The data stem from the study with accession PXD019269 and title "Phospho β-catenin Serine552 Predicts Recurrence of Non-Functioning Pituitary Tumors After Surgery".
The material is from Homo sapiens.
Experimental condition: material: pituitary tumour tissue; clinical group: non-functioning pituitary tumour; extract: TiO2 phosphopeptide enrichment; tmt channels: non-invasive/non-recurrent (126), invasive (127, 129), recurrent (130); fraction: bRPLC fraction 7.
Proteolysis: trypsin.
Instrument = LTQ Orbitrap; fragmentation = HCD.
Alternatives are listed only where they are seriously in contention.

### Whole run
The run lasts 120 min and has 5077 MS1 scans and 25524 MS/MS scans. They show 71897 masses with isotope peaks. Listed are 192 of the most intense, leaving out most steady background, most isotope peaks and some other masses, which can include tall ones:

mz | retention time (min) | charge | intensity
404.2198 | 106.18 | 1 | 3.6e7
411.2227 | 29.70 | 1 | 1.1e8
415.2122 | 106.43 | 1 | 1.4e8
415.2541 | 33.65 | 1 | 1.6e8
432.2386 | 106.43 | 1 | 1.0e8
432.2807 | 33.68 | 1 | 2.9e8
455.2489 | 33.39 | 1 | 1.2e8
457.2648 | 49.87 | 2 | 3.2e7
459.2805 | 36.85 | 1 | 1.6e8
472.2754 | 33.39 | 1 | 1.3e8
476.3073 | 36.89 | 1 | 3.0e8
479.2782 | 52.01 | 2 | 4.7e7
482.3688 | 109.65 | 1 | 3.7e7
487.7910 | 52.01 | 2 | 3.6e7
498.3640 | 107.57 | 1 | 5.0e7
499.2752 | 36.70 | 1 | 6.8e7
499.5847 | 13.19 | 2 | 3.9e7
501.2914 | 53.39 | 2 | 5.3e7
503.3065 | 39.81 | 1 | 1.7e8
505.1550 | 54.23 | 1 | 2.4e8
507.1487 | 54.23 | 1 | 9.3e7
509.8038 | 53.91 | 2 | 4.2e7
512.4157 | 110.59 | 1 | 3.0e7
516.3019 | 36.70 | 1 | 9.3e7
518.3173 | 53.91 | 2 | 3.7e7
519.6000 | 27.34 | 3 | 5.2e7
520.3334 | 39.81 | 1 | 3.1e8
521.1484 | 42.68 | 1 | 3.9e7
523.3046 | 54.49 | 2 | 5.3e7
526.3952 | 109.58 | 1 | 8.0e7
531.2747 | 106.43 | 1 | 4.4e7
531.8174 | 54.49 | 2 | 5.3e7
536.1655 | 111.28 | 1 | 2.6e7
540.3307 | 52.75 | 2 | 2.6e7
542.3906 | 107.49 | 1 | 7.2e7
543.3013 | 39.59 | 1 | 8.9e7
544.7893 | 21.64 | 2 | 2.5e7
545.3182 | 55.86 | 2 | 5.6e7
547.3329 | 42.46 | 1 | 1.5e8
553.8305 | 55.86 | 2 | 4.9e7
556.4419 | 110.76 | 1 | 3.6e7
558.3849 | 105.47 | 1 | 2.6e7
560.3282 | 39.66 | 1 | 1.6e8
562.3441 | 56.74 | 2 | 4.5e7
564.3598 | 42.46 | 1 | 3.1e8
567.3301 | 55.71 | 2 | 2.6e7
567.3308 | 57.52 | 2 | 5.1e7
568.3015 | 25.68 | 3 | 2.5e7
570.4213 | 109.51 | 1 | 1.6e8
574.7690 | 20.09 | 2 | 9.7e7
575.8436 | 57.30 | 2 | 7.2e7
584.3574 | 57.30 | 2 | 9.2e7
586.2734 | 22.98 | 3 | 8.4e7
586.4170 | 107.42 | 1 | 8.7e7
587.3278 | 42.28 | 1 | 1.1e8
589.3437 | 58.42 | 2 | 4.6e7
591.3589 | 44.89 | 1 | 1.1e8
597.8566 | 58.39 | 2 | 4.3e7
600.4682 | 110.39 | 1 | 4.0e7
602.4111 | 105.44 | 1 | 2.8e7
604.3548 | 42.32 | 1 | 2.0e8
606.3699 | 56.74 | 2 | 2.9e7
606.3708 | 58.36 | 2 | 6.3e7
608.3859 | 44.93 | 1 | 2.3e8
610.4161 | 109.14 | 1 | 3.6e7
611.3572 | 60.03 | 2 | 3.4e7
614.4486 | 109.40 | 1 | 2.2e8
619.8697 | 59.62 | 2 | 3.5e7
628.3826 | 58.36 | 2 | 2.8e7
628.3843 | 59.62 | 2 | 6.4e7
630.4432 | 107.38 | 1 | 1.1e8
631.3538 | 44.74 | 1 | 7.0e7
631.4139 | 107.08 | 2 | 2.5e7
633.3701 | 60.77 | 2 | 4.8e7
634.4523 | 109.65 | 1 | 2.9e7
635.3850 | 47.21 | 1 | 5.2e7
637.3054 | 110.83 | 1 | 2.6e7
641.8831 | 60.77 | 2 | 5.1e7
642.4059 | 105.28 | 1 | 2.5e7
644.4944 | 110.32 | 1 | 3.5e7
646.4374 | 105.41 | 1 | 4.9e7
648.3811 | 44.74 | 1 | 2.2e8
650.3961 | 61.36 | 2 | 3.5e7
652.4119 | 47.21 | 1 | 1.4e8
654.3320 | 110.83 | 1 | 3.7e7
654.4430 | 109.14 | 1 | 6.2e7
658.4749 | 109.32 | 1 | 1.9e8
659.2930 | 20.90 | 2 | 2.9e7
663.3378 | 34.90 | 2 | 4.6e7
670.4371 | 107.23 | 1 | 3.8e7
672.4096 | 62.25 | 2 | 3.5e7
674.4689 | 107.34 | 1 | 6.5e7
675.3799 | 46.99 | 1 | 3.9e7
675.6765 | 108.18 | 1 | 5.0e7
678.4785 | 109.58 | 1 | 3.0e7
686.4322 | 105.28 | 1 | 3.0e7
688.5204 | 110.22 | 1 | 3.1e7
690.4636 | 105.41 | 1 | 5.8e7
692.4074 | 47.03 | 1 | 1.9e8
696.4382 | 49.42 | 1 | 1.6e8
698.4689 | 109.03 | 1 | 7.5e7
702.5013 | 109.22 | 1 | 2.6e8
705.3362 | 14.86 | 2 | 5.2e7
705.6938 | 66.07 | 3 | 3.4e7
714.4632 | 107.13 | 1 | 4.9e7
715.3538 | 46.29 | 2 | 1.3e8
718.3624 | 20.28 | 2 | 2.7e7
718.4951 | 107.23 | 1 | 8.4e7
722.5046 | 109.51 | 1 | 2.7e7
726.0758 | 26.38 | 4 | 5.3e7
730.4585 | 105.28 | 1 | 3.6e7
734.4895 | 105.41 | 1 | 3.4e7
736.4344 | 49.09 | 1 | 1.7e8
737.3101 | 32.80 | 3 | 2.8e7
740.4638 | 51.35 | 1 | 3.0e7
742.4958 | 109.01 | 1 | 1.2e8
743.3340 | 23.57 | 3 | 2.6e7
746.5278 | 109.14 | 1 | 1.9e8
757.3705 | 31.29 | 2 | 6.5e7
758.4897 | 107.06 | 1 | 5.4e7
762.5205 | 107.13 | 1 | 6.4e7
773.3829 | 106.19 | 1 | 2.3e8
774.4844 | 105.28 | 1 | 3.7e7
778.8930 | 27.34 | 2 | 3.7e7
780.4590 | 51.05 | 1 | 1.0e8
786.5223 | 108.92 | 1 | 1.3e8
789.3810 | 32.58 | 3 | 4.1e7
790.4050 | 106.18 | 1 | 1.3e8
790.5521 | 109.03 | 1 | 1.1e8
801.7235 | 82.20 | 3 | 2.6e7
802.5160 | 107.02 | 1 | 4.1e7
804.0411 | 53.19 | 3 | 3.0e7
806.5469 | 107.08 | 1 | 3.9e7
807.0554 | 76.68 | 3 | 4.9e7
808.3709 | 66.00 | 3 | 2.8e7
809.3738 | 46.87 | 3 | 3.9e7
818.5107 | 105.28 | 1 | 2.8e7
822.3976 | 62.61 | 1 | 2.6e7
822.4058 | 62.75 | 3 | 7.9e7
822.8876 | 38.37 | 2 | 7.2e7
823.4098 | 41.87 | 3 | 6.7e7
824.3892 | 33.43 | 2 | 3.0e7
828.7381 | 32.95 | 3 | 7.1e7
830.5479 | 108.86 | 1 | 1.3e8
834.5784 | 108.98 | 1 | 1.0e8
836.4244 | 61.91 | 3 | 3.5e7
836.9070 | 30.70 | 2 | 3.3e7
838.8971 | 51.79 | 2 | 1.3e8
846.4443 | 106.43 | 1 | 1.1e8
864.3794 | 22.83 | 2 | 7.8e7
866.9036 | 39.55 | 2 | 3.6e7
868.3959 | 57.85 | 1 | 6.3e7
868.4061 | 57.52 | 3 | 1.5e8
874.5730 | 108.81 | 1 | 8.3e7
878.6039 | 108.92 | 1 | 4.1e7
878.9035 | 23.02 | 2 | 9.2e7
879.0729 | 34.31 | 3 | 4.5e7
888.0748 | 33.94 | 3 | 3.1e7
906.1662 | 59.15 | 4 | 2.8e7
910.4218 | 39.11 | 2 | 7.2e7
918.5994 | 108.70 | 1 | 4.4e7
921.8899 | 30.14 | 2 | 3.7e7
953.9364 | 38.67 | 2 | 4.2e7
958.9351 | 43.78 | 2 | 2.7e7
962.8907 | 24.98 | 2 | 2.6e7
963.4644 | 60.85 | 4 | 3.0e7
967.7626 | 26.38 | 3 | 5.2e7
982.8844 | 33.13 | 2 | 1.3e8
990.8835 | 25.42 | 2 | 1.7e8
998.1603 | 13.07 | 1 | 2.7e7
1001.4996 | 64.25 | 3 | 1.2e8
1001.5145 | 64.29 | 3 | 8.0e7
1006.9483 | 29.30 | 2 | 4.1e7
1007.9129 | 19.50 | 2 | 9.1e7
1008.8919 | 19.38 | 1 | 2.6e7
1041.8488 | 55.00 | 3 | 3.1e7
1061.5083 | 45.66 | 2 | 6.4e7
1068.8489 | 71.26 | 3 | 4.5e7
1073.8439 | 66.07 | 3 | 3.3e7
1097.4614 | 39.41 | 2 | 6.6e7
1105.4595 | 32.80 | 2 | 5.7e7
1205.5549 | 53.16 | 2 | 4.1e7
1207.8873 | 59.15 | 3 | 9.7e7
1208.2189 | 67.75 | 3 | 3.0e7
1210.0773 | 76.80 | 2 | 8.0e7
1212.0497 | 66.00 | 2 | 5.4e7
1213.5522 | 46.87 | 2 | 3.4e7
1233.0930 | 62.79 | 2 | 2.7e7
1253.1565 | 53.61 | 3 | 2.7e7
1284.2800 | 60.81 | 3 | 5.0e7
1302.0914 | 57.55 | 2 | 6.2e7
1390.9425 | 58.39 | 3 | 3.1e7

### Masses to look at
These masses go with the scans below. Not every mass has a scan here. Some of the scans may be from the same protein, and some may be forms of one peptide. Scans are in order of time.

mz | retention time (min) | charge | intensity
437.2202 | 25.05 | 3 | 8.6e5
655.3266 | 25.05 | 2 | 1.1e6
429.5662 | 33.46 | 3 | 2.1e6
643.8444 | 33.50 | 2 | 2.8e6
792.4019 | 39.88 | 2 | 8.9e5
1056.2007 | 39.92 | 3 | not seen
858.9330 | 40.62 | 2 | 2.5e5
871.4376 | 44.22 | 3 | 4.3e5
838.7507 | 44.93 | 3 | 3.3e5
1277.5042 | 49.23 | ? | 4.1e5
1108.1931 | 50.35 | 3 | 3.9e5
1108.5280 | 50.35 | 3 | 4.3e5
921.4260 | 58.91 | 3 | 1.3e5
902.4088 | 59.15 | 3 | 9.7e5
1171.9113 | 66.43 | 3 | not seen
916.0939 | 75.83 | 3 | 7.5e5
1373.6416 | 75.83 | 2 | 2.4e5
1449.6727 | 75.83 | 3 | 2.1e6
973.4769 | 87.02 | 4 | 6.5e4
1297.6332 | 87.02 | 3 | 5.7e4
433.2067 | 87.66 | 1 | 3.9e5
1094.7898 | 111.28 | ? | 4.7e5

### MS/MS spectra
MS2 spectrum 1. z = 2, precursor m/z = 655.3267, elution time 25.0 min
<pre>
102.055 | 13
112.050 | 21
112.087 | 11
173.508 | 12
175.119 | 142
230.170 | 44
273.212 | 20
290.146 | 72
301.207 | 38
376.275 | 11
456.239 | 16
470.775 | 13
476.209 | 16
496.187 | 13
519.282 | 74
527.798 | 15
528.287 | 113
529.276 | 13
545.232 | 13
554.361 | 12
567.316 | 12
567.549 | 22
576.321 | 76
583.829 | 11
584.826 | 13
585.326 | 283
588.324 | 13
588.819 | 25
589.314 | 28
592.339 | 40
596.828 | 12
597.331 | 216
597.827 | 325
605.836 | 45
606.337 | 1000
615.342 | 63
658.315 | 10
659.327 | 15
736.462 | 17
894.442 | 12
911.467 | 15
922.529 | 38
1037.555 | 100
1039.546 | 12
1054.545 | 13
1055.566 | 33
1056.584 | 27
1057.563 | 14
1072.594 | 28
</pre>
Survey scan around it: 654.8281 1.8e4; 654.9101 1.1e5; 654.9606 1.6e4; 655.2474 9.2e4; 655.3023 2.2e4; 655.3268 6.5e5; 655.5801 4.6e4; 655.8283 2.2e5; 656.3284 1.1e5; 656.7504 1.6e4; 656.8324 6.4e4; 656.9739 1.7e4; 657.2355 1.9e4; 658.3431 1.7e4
Plausible peptides:
1. (tmt)-APRIS(ph)GEDR 0.99
Source protein: GA-binding protein alpha chain (GABPA, Q06546)
Peak annotations:
175.119 → y1
290.146 → y2
476.209 → y4
301.207 → b1
554.361 → b3
545.232 → y5-98
658.315 → y6-98
911.467 → y8-98
456.239 → y8-98^2
736.462 → b5-98
922.529 → b7-98
1037.555 → b8-98
519.282 → b8-98^2
273.212 → a1
606.337 → precursor-98^2
102.055 → immonium E
112.087 → immonium R-17
230.170 → cleaved tag

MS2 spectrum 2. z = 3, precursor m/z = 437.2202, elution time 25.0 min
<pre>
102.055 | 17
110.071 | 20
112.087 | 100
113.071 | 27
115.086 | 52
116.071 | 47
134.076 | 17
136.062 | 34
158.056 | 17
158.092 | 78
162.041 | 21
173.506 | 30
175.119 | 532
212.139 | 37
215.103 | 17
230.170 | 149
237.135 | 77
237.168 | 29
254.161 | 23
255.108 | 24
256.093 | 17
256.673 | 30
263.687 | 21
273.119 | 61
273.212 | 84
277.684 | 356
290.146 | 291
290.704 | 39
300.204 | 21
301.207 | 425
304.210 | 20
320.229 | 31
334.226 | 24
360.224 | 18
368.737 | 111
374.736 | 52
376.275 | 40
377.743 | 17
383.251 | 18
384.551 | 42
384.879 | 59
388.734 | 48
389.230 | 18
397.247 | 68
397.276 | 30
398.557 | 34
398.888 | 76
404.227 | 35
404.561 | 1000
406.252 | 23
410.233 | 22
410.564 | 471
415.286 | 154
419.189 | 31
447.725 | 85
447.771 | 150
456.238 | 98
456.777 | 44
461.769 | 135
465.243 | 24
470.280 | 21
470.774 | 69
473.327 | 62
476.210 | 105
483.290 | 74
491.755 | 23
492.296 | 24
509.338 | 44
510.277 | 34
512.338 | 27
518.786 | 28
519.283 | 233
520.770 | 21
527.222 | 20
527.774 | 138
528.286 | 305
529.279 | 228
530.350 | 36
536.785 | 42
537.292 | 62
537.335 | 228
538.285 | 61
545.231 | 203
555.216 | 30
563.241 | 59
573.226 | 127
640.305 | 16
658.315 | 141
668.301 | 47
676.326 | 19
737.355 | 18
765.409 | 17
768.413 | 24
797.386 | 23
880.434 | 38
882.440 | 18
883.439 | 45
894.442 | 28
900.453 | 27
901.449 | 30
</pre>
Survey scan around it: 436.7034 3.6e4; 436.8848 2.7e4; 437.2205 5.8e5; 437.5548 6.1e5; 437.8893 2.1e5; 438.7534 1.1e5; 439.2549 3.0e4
Same neutral mass as scan 1, at another charge and at about the same time. Shared peaks include scan 1's b1, y1, y2 and y4.
Plausible peptides:
1. (tmt)-APRIS(ph)GEDR 0.99
Source protein: GA-binding protein alpha chain (GABPA, Q06546)
Peak annotations:
175.119 → y1
290.146 → y2
419.189 → y3
476.210 → y4
301.207 → b1
277.684 → b3^2
334.226 → b4^2
158.092 → y1-17
273.119 → y2-17
545.231 → y5-98
658.315 → y6-98
456.238 → y8-98^2
537.335 → b3-17
368.737 → b5-98^2
397.247 → b6-98^2
461.769 → b7-98^2
519.283 → b8-98^2
273.212 → a1
404.561 → precursor-98^3
254.161 → PR internal
102.055 → immonium E
112.087 → immonium R-17
230.170 → cleaved tag

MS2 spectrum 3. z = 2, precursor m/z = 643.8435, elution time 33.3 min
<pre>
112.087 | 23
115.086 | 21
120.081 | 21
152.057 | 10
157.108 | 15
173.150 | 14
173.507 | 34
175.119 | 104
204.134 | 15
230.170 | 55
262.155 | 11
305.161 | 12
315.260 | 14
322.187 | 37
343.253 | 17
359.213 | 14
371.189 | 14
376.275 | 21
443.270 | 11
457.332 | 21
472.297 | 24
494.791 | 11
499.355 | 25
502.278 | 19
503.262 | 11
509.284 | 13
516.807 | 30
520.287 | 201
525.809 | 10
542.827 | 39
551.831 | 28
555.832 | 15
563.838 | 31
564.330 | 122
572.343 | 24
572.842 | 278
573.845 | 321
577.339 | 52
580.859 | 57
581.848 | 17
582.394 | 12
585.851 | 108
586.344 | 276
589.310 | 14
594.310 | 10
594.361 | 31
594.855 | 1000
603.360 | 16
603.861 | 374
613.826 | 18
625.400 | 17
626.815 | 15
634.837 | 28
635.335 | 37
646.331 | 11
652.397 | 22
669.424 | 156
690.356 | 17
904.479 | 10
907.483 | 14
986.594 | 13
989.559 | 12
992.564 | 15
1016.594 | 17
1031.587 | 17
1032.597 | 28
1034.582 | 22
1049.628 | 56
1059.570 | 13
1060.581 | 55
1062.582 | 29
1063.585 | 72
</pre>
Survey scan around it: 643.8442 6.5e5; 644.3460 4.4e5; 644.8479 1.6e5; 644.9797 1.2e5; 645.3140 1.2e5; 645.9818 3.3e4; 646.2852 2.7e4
Plausible peptides:
1. (tmt)-IRTS(ph)PTFR 0.95
Source protein: Large ribosomal subunit protein uL23 (RPL23A, P62750)
Peak annotations:
175.119 → y1
322.187 → y2
520.287 → y4
343.253 → b1
499.355 → b2
157.108 → y1-18
305.161 → y2-17
502.278 → y4-18
503.262 → y4-17
589.310 → y5-98
690.356 → y6-98
582.394 → b3-18
669.424 → b4-98
315.260 → a1
594.855 → precursor-98^2
634.837 → precursor-18^2
635.335 → precursor-17^2
112.087 → immonium R-17
120.081 → immonium F
230.170 → cleaved tag

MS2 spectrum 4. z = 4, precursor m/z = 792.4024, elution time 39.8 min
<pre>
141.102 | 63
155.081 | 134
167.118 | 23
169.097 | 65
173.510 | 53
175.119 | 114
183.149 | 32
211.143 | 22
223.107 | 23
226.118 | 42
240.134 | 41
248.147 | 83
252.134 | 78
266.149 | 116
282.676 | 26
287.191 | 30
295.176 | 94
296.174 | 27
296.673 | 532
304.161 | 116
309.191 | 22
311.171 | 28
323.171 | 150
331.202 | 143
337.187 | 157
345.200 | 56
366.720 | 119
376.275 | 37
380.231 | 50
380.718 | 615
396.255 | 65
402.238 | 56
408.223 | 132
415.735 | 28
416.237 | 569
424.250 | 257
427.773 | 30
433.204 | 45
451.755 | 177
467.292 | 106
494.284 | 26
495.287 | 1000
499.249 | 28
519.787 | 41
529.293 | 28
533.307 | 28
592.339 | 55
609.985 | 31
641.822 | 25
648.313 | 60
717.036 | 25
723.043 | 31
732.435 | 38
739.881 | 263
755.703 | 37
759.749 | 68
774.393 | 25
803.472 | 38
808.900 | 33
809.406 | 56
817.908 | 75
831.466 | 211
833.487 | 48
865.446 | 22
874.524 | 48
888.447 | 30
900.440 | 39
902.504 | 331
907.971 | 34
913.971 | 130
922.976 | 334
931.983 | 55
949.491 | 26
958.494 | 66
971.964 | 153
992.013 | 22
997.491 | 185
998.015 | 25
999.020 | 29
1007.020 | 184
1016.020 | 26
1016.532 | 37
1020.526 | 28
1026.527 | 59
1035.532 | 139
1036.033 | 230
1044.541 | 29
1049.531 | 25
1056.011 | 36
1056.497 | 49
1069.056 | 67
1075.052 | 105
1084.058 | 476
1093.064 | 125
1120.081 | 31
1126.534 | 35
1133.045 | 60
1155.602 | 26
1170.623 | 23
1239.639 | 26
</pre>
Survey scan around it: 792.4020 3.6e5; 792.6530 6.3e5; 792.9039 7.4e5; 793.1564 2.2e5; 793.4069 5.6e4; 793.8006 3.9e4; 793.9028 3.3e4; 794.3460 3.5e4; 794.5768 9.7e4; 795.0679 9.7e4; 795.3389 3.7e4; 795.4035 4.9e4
Plausible peptides:
1. (tmt)-GHAPPAAAPGPAPLSS(ph)PVREPPQLEEER 0.95
Source protein: Transmembrane protein 163 (TMEM163, Q8TC26)
Peak annotations:
175.119 → y1
304.161 → y2
433.204 → y3
900.440 → y7
997.491 → y8
499.249 → y8^2
1126.534 → y9
641.822 → y10^2
739.881 → y12^2
971.964 → y16^2
648.313 → y16^3
1056.011 → y18^2
1133.045 → y20^2
755.703 → y20^3
287.191 → b1
424.250 → b2
495.287 → b3
248.147 → b3^2
592.339 → b4
296.673 → b4^2
345.200 → b5^2
380.718 → b6^2
831.466 → b7
416.237 → b7^2
902.504 → b8
451.755 → b8^2
774.393 → y13-98^2
817.908 → y14-98^2
922.976 → y16-98^2
958.494 → y17-98^2
1007.020 → y18-98^2
1035.532 → y19-98^2
1084.058 → y20-98^2
519.787 → b10-18^2
396.255 → a2
467.292 → a3
803.472 → a7
141.102 → AP-28 internal
155.081 → PG internal
169.097 → AP internal
183.149 → PL-28 internal
211.143 → PL internal
226.118 → PQ internal
240.134 → PAA internal
252.134 → PGP internal
266.149 → APP internal
311.171 → PAAA internal
323.171 → PPQ internal
337.187 → APPA internal
408.223 → PPAAA internal
533.307 → PGPAPL internal
1036.033 → y19-98^2 iso1

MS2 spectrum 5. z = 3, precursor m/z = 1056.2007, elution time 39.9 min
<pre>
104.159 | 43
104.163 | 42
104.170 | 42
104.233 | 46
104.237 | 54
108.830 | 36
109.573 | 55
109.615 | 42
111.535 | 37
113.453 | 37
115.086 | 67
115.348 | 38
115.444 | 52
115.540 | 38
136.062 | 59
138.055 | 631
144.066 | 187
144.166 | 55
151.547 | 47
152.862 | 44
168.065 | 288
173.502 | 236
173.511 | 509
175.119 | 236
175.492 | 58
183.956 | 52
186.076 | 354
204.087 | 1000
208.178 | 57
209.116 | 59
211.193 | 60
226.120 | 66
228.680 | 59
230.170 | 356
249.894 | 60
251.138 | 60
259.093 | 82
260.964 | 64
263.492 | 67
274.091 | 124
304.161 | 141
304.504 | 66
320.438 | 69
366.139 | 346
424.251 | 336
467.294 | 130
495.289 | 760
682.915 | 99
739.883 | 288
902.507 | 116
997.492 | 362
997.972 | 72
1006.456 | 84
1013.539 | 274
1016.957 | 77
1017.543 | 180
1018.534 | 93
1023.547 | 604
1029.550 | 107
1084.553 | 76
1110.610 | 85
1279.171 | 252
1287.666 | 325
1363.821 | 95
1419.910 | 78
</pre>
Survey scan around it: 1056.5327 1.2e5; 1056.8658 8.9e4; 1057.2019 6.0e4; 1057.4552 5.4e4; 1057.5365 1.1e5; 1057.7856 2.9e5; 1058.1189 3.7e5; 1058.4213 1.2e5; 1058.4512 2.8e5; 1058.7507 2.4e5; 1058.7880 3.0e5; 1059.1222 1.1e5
Same neutral mass as scan 4, at another charge and at about the same time. Recurring here: that scan's b2, b3, b8, y1, y2, y8 and y12^2.
Plausible peptides:
1. (tmt)-GHAPPAAAPGPAPLSS(ph)PVREPPQLEEER 0.70
2. (tmt)-GHAPPAAAPGPAPLS(ph)SPVREPPQLEEER 0.20
Source protein: Transmembrane protein 163 (TMEM163, Q8TC26)
Peak annotations under the best match:
175.119 → y1
304.161 → y2
997.492 → y8
739.883 → y12^2
424.251 → b2
495.289 → b3
902.507 → b8
1287.666 → y25-98^2
467.294 → a3
1023.547 → precursor-98^3
226.120 → APG internal
230.170 → cleaved tag

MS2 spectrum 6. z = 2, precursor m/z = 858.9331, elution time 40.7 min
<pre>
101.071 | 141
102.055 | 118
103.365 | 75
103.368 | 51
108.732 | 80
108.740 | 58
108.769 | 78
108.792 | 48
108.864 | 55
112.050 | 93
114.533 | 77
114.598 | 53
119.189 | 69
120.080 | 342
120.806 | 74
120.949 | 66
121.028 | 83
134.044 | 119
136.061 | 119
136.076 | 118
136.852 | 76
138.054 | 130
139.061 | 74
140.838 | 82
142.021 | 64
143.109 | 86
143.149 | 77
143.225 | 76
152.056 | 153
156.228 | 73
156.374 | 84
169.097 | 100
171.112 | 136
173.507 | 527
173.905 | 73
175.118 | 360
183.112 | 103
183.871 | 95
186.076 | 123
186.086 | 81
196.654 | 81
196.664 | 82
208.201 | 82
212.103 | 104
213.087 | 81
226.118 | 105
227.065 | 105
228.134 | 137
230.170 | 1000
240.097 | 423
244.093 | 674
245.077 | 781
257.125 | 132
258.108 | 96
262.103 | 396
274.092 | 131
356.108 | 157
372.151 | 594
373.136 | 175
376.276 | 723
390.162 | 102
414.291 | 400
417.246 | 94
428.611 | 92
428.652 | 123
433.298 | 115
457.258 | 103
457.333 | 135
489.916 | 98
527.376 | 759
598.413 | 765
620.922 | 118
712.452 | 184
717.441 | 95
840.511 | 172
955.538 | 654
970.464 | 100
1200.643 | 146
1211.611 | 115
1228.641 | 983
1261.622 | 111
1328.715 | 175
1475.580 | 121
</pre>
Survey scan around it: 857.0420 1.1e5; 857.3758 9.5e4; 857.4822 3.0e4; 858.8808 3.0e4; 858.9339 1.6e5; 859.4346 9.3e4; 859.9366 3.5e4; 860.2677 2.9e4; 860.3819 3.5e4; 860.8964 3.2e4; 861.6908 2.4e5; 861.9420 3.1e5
Plausible peptides:
1. (tmt)-ALLANQDSGEVQQD 0.99
Source protein: Serine--tRNA ligase, mitochondrial (SARS2, Q9NP81)
Peak annotations:
134.044 → y1
262.103 → y2
390.162 → y3
414.291 → b2
527.376 → b3
598.413 → b4
712.452 → b5
840.511 → b6
955.538 → b7
1228.641 → b10
244.093 → y2-18
245.077 → y2-17
372.151 → y3-18
373.136 → y3-17
1211.611 → b10-17
1200.643 → a10
186.086 → AN internal
228.134 → VQ internal
257.125 → QQ internal
101.071 → immonium Q
102.055 → immonium E
230.170 → cleaved tag

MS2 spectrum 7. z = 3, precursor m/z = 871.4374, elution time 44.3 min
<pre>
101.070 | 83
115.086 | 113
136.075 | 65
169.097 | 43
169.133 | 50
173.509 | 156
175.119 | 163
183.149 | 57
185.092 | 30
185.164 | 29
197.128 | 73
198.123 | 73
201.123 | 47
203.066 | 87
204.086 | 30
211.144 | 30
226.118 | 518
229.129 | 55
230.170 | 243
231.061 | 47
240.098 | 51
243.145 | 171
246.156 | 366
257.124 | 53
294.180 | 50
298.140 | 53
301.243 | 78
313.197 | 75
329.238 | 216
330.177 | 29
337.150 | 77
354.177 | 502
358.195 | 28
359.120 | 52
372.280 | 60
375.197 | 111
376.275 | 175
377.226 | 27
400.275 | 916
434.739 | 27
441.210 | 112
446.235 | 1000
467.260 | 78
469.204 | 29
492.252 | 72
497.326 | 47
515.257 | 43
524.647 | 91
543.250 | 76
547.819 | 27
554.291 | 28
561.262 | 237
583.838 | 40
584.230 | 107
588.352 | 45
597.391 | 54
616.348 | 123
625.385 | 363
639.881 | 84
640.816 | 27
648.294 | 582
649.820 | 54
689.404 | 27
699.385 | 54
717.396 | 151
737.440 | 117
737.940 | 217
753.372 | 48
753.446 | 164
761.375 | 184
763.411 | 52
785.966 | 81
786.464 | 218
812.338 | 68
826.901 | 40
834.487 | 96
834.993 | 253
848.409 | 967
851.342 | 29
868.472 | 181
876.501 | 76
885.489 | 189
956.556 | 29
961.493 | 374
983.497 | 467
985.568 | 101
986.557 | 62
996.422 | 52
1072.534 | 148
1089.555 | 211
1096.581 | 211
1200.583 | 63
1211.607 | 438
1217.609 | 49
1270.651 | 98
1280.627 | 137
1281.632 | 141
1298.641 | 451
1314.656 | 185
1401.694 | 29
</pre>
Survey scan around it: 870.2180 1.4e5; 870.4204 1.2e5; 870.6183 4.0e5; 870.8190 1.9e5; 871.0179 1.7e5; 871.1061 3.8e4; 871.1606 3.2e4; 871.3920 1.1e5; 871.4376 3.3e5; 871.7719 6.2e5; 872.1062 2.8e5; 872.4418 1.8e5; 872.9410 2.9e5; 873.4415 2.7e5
Plausible peptides:
1. (tmt)-VAPQQDDLDSPQQISISN(deam)AEAR 0.99
Source protein: Laminin subunit alpha-2 (LAMA2, P24043)
Peak annotations:
175.119 → y1
246.156 → y2
375.197 → y3
446.235 → y4
561.262 → y5
648.294 → y6
761.375 → y7
848.409 → y8
961.493 → y9
1089.555 → y10
1217.609 → y11
1314.656 → y12
1401.694 → y13
329.238 → b1
400.275 → b2
497.326 → b3
625.385 → b4
753.446 → b5
868.472 → b6
983.497 → b7
1096.581 → b8
1211.607 → b9
1298.641 → b10
229.129 → y2-17
543.250 → y5-18
1072.534 → y10-17
1200.583 → y11-17
1280.627 → b10-18
301.243 → a1
372.280 → a2
597.391 → a4
1270.651 → a10
169.097 → AP internal
185.092 → SP internal
198.123 → PQ-28 internal
201.123 → IS internal
203.066 → DS internal
226.118 → PQ internal
231.061 → DD internal
257.124 → QQ internal
354.177 → PQQ internal
359.120 → QDD internal
441.210 → SPQQ internal
467.260 → PQQI internal
469.204 → PQQD internal
554.291 → PQQIS internal
584.230 → PQQDD internal
101.070 → immonium Q
230.170 → cleaved tag
1281.632 → b10-18 iso1

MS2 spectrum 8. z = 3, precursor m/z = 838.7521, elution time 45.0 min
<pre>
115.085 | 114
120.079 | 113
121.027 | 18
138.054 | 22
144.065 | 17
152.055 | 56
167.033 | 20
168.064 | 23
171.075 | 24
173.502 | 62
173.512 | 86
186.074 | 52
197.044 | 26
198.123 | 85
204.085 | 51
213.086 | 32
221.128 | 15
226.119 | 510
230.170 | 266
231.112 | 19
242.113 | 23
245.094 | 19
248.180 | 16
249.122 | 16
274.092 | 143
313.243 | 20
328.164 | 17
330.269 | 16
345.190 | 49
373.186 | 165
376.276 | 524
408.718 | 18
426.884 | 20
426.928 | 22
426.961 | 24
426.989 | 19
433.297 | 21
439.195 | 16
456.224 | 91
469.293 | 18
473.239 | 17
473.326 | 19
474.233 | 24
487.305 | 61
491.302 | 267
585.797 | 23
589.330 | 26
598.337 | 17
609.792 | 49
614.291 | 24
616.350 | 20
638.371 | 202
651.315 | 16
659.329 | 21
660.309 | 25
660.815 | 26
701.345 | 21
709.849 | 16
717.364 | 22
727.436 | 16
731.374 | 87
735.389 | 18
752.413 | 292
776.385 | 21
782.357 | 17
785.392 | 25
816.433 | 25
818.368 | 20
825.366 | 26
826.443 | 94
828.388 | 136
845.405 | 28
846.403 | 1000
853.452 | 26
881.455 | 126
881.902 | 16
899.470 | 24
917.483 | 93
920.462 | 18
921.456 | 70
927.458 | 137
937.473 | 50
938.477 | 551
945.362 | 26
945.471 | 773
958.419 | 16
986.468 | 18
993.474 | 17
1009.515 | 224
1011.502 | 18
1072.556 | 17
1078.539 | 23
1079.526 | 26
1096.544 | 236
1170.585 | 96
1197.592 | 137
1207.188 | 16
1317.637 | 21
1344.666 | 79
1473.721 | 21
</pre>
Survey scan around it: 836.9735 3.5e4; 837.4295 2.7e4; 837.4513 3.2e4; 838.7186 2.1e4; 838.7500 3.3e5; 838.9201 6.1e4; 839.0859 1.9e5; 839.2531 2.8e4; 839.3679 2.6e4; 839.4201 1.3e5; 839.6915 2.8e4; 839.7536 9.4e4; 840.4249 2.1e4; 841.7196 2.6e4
Plausible peptides:
1. EK(tmt)EDDVPQFTSAGENFDK(tmt) 0.99
Source protein: Cytosol aminopeptidase (LAP3, P28838)
Peak annotations:
376.276 → y1
491.302 → y2
638.371 → y3
752.413 → y4
881.455 → y5
938.477 → y6
1009.515 → y7
1096.544 → y8
1197.592 → y9
1344.666 → y10
785.392 → y12^2
487.305 → b2
616.350 → b3
731.374 → b4
846.403 → b5
945.471 → b6
473.239 → b6^2
1170.585 → b8
585.797 → b8^2
659.329 → b9^2
709.849 → b10^2
735.389 → y4-17
920.462 → y6-18
921.456 → y6-17
1078.539 → y8-18
1079.526 → y8-17
776.385 → y12-18^2
469.293 → b2-18
598.337 → b3-18
828.388 → b5-18
927.458 → b6-18
701.345 → b10-17^2
917.483 → a6
198.123 → PQ-28 internal
221.128 → FT-28 internal
226.119 → PQ internal
231.112 → FT-18 internal
249.122 → FT internal
373.186 → PQF internal
474.233 → PQFT internal
717.364 → K(tmt)EDD internal
120.079 → immonium F
230.170 → cleaved tag

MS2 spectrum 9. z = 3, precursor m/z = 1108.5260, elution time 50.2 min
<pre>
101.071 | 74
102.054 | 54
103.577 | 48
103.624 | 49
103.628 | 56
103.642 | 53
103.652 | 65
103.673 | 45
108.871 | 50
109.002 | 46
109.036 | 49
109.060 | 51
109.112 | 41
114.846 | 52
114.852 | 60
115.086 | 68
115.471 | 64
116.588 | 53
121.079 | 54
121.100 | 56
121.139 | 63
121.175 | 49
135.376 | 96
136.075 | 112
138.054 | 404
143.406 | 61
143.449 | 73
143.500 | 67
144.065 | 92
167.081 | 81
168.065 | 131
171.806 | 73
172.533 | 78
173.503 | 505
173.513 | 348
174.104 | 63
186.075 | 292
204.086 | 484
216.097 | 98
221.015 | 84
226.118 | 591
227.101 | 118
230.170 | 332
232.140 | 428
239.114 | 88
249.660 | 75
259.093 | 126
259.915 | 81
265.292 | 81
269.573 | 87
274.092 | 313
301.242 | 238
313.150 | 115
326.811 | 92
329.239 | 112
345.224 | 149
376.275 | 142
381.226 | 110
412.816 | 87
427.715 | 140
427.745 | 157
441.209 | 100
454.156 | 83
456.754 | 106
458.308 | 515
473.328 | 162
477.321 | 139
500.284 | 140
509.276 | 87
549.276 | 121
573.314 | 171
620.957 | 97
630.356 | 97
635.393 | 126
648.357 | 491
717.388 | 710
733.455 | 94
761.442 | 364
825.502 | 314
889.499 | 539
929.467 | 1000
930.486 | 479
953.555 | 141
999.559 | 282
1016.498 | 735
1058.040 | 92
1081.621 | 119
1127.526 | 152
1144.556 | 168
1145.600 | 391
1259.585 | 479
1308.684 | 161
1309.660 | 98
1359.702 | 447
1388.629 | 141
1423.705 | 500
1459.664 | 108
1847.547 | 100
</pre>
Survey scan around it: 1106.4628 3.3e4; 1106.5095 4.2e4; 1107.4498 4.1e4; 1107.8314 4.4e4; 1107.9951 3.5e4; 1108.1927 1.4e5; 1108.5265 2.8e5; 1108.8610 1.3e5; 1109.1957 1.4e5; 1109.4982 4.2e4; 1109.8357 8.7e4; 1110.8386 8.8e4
Plausible peptides:
1. (tmt)-VATM(ox)LQQQYDPQSQAEDQSPDSGDLLGR with an M+1 precursor 0.95
Source protein: KICSTOR complex protein SZT2 (SZT2, Q5T011)
Peak annotations:
232.140 → y2
345.224 → y3
458.308 → y4
630.356 → y6
717.388 → y7
929.467 → y9
1016.498 → y10
1144.556 → y11
1259.585 → y12
1388.629 → y13
1459.664 → y14
329.239 → b1
648.357 → b4
761.442 → b5
889.499 → b6
1308.684 → b9
1423.705 → b10
1127.526 → y11-17
825.502 → b6-64
953.555 → b7-64
1081.621 → b8-64
1359.702 → b10-64
301.242 → a1
473.328 → a3
216.097 → QS internal
226.118 → PQ internal
313.150 → PQS internal
441.209 → PQSQ internal
101.071 → immonium Q
102.054 → immonium E
136.075 → immonium Y
230.170 → cleaved tag

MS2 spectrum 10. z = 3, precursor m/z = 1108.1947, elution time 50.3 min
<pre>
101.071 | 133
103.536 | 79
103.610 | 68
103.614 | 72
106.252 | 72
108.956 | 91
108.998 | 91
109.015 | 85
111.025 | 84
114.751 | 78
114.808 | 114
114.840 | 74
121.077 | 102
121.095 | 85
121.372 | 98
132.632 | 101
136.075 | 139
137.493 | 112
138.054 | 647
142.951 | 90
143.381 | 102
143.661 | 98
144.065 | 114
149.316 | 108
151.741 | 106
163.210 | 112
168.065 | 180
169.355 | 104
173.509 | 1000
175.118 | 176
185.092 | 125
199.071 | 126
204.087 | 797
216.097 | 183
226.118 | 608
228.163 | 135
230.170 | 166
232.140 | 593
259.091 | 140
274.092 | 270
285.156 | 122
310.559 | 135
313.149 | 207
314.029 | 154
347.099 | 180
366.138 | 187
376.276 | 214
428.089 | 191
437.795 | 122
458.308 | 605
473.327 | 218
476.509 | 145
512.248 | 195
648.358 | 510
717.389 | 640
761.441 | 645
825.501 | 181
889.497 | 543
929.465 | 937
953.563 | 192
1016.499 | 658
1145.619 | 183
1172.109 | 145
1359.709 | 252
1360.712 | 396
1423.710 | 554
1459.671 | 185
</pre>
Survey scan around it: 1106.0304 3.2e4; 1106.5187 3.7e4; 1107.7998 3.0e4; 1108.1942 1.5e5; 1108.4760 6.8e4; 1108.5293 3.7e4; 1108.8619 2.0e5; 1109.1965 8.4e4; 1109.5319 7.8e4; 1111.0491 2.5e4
Plausible peptides:
1. (tmt)-VATM(ox)LQQQYDPQSQAEDQSPDSGDLLGR 0.90
Source protein: KICSTOR complex protein SZT2 (SZT2, Q5T011)
Peak annotations:
175.118 → y1
232.140 → y2
458.308 → y4
717.389 → y7
929.465 → y9
1016.499 → y10
1459.671 → y14
648.358 → b4
761.441 → b5
889.497 → b6
1145.619 → b8
1423.710 → b10
825.501 → b6-64
953.563 → b7-64
1359.709 → b10-64
473.327 → a3
185.092 → SP internal
216.097 → QS internal
226.118 → PQ internal
313.149 → PQS internal
512.248 → PQSQA internal
101.071 → immonium Q
136.075 → immonium Y
230.170 → cleaved tag
1360.712 → b10-64 iso1

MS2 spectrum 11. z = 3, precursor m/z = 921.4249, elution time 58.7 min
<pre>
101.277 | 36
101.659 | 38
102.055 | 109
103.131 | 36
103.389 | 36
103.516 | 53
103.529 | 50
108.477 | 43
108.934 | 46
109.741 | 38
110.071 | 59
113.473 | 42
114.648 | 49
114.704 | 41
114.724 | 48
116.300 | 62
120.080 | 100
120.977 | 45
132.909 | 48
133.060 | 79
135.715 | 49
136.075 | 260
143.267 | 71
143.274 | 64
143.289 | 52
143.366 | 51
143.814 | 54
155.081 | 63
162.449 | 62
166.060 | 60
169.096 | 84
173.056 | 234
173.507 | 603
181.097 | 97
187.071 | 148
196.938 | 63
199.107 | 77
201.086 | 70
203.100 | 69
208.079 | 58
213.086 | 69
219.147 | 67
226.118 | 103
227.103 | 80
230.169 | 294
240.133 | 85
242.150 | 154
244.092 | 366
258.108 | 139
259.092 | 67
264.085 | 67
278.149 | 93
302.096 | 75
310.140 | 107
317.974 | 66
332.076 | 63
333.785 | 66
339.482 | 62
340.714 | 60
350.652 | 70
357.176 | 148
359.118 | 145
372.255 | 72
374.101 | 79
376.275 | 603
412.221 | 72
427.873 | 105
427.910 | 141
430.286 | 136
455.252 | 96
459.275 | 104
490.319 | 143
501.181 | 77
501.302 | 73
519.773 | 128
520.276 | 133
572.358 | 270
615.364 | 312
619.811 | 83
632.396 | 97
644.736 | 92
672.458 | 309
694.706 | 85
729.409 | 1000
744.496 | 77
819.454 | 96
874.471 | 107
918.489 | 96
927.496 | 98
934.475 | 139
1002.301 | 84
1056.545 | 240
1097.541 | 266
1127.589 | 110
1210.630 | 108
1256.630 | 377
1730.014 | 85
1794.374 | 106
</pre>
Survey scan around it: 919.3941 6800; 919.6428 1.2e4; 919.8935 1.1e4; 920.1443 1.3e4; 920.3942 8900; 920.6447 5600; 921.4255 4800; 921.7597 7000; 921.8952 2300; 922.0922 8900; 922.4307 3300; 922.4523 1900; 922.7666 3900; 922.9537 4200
Plausible peptides:
1. (tmt)-SLGQNPTEAELQDM(ox)INEVDADGNG 0.80
Source protein: Calmodulin-1 (CALM1, P0DP23), if the peptide is right
Peak annotations:
430.286 → b2
615.364 → b4
729.409 → b5
927.496 → b7
1056.545 → b8
1127.589 → b9
1256.630 → b10
173.056 → y2-17
244.092 → ADG internal
302.096 → DAD internal
357.176 → LQD internal
359.118 → DADG internal
102.055 → immonium E
230.169 → cleaved tag

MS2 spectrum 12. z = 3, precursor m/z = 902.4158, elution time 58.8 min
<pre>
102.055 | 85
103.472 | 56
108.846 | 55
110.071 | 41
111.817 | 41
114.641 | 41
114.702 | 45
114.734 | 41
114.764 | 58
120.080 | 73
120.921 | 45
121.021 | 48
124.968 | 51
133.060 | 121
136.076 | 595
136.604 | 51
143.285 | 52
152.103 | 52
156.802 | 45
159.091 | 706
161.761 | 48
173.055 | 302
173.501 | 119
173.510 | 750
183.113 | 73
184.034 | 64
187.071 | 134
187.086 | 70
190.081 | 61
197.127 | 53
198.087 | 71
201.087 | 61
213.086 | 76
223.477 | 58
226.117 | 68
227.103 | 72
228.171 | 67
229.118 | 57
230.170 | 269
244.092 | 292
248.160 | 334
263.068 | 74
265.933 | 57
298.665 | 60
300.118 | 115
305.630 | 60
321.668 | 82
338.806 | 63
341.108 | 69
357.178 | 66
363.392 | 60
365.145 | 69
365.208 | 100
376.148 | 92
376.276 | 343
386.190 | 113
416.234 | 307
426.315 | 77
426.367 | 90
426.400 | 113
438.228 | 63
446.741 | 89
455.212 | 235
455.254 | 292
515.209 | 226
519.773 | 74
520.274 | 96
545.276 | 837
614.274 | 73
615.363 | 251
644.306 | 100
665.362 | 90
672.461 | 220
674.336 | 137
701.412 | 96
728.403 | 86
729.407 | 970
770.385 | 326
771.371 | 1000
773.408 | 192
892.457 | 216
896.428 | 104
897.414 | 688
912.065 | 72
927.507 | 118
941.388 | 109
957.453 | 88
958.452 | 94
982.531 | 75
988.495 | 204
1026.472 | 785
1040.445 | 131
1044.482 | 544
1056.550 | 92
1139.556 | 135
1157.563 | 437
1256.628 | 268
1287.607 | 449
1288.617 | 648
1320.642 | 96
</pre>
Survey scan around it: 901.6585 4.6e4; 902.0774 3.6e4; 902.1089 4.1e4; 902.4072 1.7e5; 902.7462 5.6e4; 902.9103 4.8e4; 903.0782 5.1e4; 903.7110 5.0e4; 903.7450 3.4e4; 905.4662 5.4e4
Plausible peptides:
1. (tmt)-SLGQNPTEAELQDM(ox)INEVDADGN 0.85
Source protein: Calmodulin-1 (CALM1, P0DP23)
Peak annotations:
133.060 → y1
190.081 → y2
376.148 → y4
615.363 → b4
729.407 → b5
927.507 → b7
1056.550 → b8
1256.628 → b10
173.055 → y2-17
701.412 → a5
102.055 → immonium E
230.170 → cleaved tag

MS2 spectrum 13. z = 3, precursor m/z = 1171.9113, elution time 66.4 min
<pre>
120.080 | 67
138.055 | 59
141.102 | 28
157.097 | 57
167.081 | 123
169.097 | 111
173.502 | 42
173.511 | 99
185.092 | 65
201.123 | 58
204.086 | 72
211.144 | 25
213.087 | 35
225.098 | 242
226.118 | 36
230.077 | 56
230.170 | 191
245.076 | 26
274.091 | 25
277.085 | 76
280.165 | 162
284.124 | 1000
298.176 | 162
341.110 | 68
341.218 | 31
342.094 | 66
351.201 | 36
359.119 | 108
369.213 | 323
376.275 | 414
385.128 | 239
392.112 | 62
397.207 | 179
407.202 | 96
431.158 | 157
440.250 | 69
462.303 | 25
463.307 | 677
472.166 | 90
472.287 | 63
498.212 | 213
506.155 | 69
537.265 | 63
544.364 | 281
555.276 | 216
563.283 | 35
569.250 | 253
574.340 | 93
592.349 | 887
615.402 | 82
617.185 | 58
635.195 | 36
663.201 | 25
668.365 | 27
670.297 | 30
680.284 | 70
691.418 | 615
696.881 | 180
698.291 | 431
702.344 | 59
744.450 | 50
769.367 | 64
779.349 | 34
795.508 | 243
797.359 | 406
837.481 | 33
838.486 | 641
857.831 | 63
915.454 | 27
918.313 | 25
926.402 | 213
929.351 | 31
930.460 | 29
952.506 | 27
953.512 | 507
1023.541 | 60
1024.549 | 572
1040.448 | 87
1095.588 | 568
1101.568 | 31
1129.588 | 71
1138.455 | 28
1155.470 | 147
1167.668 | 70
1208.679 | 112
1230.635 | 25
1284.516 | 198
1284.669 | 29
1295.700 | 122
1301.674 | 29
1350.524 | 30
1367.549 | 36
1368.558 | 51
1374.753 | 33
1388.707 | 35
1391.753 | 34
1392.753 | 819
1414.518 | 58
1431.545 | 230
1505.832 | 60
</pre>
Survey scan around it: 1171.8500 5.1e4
Plausible peptides:
1. (tmt)-AEGIEGETLTASPQAPGS(ph)PEDSEGVPLISLPR 0.70
2. (tmt)-AEGIEGETLTAS(ph)PQAPGSPEDSEGVPLISLPR 0.15
Source protein: KICSTOR complex protein SZT2 (SZT2, Q5T011)
Peak annotations under the best match:
472.287 → y4
795.508 → y7
1167.668 → y11
915.454 → b7
1129.588 → b9
1230.635 → b10
1301.674 → b11
1388.707 → b12
341.218 → y6-17^2
230.170 → cleaved tag

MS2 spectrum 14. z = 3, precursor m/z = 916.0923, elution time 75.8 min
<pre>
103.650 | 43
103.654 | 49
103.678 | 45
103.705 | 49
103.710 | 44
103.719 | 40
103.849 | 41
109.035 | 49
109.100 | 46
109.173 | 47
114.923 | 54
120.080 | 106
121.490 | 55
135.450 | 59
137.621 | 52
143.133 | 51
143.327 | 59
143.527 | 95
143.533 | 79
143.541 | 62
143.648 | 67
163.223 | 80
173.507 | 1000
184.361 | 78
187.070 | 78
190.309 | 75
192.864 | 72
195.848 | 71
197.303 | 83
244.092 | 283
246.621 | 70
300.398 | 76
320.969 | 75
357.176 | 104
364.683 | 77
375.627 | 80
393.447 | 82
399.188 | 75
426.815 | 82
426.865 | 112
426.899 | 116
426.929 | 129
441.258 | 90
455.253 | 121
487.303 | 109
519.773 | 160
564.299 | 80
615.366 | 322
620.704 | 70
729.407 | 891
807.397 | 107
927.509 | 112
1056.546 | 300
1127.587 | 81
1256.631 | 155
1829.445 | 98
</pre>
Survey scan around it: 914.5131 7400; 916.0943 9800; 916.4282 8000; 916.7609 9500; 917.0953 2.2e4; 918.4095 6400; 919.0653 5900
Against scan 12, the neutral mass is about 41.03 Da heavier. Recurring here: scan 12's b4, b5, b7, b8 and b10.
Plausible peptides:
1. (tmt)-SLGQNPTEAELQDMINEVDADGNG 0.90
Source protein: Calmodulin-1 (CALM1, P0DP23)
Peak annotations:
487.303 → b3
615.366 → b4
729.407 → b5
927.509 → b7
1056.546 → b8
1127.587 → b9
1256.631 → b10
244.092 → ADG internal
357.176 → LQD internal
399.188 → PTEA internal

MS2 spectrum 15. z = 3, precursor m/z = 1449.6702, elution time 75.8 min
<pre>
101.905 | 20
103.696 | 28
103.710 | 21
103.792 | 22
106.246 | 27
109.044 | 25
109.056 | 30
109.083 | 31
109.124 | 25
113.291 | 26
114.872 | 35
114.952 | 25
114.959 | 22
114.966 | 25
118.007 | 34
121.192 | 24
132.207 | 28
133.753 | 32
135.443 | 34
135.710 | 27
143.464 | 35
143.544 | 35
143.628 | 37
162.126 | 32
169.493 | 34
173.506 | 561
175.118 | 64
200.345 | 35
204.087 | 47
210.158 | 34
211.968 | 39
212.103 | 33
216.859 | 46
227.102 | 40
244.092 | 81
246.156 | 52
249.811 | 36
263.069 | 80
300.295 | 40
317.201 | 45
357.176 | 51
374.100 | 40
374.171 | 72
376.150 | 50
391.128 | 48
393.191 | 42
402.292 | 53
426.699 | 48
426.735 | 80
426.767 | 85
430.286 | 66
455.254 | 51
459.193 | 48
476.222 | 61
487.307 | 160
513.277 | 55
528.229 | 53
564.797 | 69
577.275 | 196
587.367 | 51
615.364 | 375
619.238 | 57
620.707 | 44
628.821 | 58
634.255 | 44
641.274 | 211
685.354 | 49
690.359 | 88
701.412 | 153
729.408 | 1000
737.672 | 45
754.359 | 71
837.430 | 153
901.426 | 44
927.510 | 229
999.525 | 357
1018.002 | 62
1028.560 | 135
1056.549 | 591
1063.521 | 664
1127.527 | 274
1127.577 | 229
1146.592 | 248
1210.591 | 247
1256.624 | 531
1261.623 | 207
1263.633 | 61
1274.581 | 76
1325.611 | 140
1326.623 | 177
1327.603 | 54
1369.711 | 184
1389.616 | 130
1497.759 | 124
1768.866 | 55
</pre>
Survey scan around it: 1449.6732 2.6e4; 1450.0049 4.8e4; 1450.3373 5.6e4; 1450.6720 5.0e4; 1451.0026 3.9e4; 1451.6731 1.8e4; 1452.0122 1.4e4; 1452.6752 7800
Plausible peptides:
1. (tmt)-SLGQNPTEAELQDM(ox)INEVDADGNGTIDFPEFLTMM(diox)AR 0.45
2. (tmt)-SLGQNPTEAELQDM(ox)INEVDADGNGTIDFPEFLTM(diox)MAR 0.40
Source protein: Calmodulin-1 (CALM1, P0DP23)
Peak annotations under the best match:
175.118 → y1
246.156 → y2
641.274 → y5
754.359 → y6
901.426 → y7
1127.527 → y9
1274.581 → y10
1389.616 → y11
317.201 → b1
430.286 → b2
487.307 → b3
615.364 → b4
729.408 → b5
927.510 → b7
1056.549 → b8
1127.577 → b9
1256.624 → b10
1369.711 → b11
1497.759 → b12
402.292 → a2
587.367 → a4
701.412 → a5
1028.560 → a8
212.103 → NP internal
227.102 → PE internal
244.092 → QD internal
263.069 → DM(ox) internal
357.176 → LQD internal
374.171 → FPE internal
376.150 → DM(ox)I internal
391.128 → QDM(ox) internal
528.229 → PTEAE internal

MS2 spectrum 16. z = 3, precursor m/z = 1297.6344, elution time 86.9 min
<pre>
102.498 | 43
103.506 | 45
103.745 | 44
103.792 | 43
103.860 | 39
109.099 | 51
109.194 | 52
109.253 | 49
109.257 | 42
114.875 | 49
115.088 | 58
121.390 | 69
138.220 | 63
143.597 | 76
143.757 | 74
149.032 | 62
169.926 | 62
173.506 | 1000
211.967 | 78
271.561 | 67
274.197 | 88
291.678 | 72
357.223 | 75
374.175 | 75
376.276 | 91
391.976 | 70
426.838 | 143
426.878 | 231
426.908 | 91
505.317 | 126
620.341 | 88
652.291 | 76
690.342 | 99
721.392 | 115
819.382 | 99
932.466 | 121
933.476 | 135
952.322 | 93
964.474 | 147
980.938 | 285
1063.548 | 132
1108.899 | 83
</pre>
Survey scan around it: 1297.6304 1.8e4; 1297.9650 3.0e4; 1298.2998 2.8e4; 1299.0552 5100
Plausible peptides:
1. (tmt)-QM(ox)GQEIGNELDEQNEIIDDLANLVENTDEK(tmt) 0.90
Source protein: Syntaxin-8 (STX8, Q9UNK0)
Peak annotations:
376.276 → y1
505.317 → y2
620.341 → y3
721.392 → y4
964.474 → y6
1063.548 → y7
690.342 → b4
819.382 → b5
932.466 → b6
933.476 → b6 iso1

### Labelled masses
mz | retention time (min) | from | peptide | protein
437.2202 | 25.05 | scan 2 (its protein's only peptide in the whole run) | (tmt)-APRIS(ph)GEDR | GABPA (rests on one peptide)
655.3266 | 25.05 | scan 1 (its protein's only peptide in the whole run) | (tmt)-APRIS(ph)GEDR | GABPA (rests on one peptide)
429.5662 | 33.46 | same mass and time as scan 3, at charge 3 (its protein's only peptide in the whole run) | (tmt)-IRTS(ph)PTFR | RPL23A (rests on one peptide)
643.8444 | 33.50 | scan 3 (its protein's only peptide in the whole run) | (tmt)-IRTS(ph)PTFR | RPL23A (rests on one peptide)
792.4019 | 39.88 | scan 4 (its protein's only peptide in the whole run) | (tmt)-GHAPPAAAPGPAPLSS(ph)PVREPPQLEEER | TMEM163 (rests on one peptide)
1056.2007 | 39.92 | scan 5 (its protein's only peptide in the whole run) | (tmt)-GHAPPAAAPGPAPLSS(ph)PVREPPQLEEER (site uncertain) | TMEM163 (rests on one peptide)
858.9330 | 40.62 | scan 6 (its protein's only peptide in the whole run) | (tmt)-ALLANQDSGEVQQD | SARS2 (rests on one peptide)
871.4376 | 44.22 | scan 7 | (tmt)-VAPQQDDLDSPQQISISN(deam)AEAR | LAMA2
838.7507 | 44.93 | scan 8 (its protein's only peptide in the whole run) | EK(tmt)EDDVPQFTSAGENFDK(tmt) | LAP3 (rests on one peptide)
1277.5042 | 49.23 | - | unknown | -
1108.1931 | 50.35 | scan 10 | (tmt)-VATM(ox)LQQQYDPQSQAEDQSPDSGDLLGR | SZT2
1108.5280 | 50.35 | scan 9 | (tmt)-VATM(ox)LQQQYDPQSQAEDQSPDSGDLLGR with an M+1 precursor | SZT2
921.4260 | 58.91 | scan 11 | (tmt)-SLGQNPTEAELQDM(ox)INEVDADGNG (uncertain) | CALM1, if the peptide is right
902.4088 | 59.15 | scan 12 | (tmt)-SLGQNPTEAELQDM(ox)INEVDADGN | CALM1
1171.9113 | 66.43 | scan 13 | (tmt)-AEGIEGETLTASPQAPGS(ph)PEDSEGVPLISLPR (site uncertain) | SZT2
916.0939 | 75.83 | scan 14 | (tmt)-SLGQNPTEAELQDMINEVDADGNG | CALM1
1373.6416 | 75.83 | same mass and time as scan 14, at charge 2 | (tmt)-SLGQNPTEAELQDMINEVDADGNG | CALM1
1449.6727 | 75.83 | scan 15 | (tmt)-SLGQNPTEAELQDM(ox)INEVDADGNGTIDFPEFLTMM(diox)AR (site uncertain) | CALM1
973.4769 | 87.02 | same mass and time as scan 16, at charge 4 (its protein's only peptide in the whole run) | (tmt)-QM(ox)GQEIGNELDEQNEIIDDLANLVENTDEK(tmt) | STX8 (rests on one peptide)
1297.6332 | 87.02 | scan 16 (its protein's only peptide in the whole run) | (tmt)-QM(ox)GQEIGNELDEQNEIIDDLANLVENTDEK(tmt) | STX8 (rests on one peptide)
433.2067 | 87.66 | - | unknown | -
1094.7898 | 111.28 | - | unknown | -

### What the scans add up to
- Scans 9, 10 and 13: 2 peptides of KICSTOR complex protein SZT2 (SZT2, Q5T011). These scans cover residues 197-224 and 1808-1839 of its 3432 residues.
- Scans 12, 14 and 15: 3 peptides of Calmodulin-1 (CALM1, P0DP23). These scans cover residues 39-75 of its 149 residues. Scan 11 may belong here too.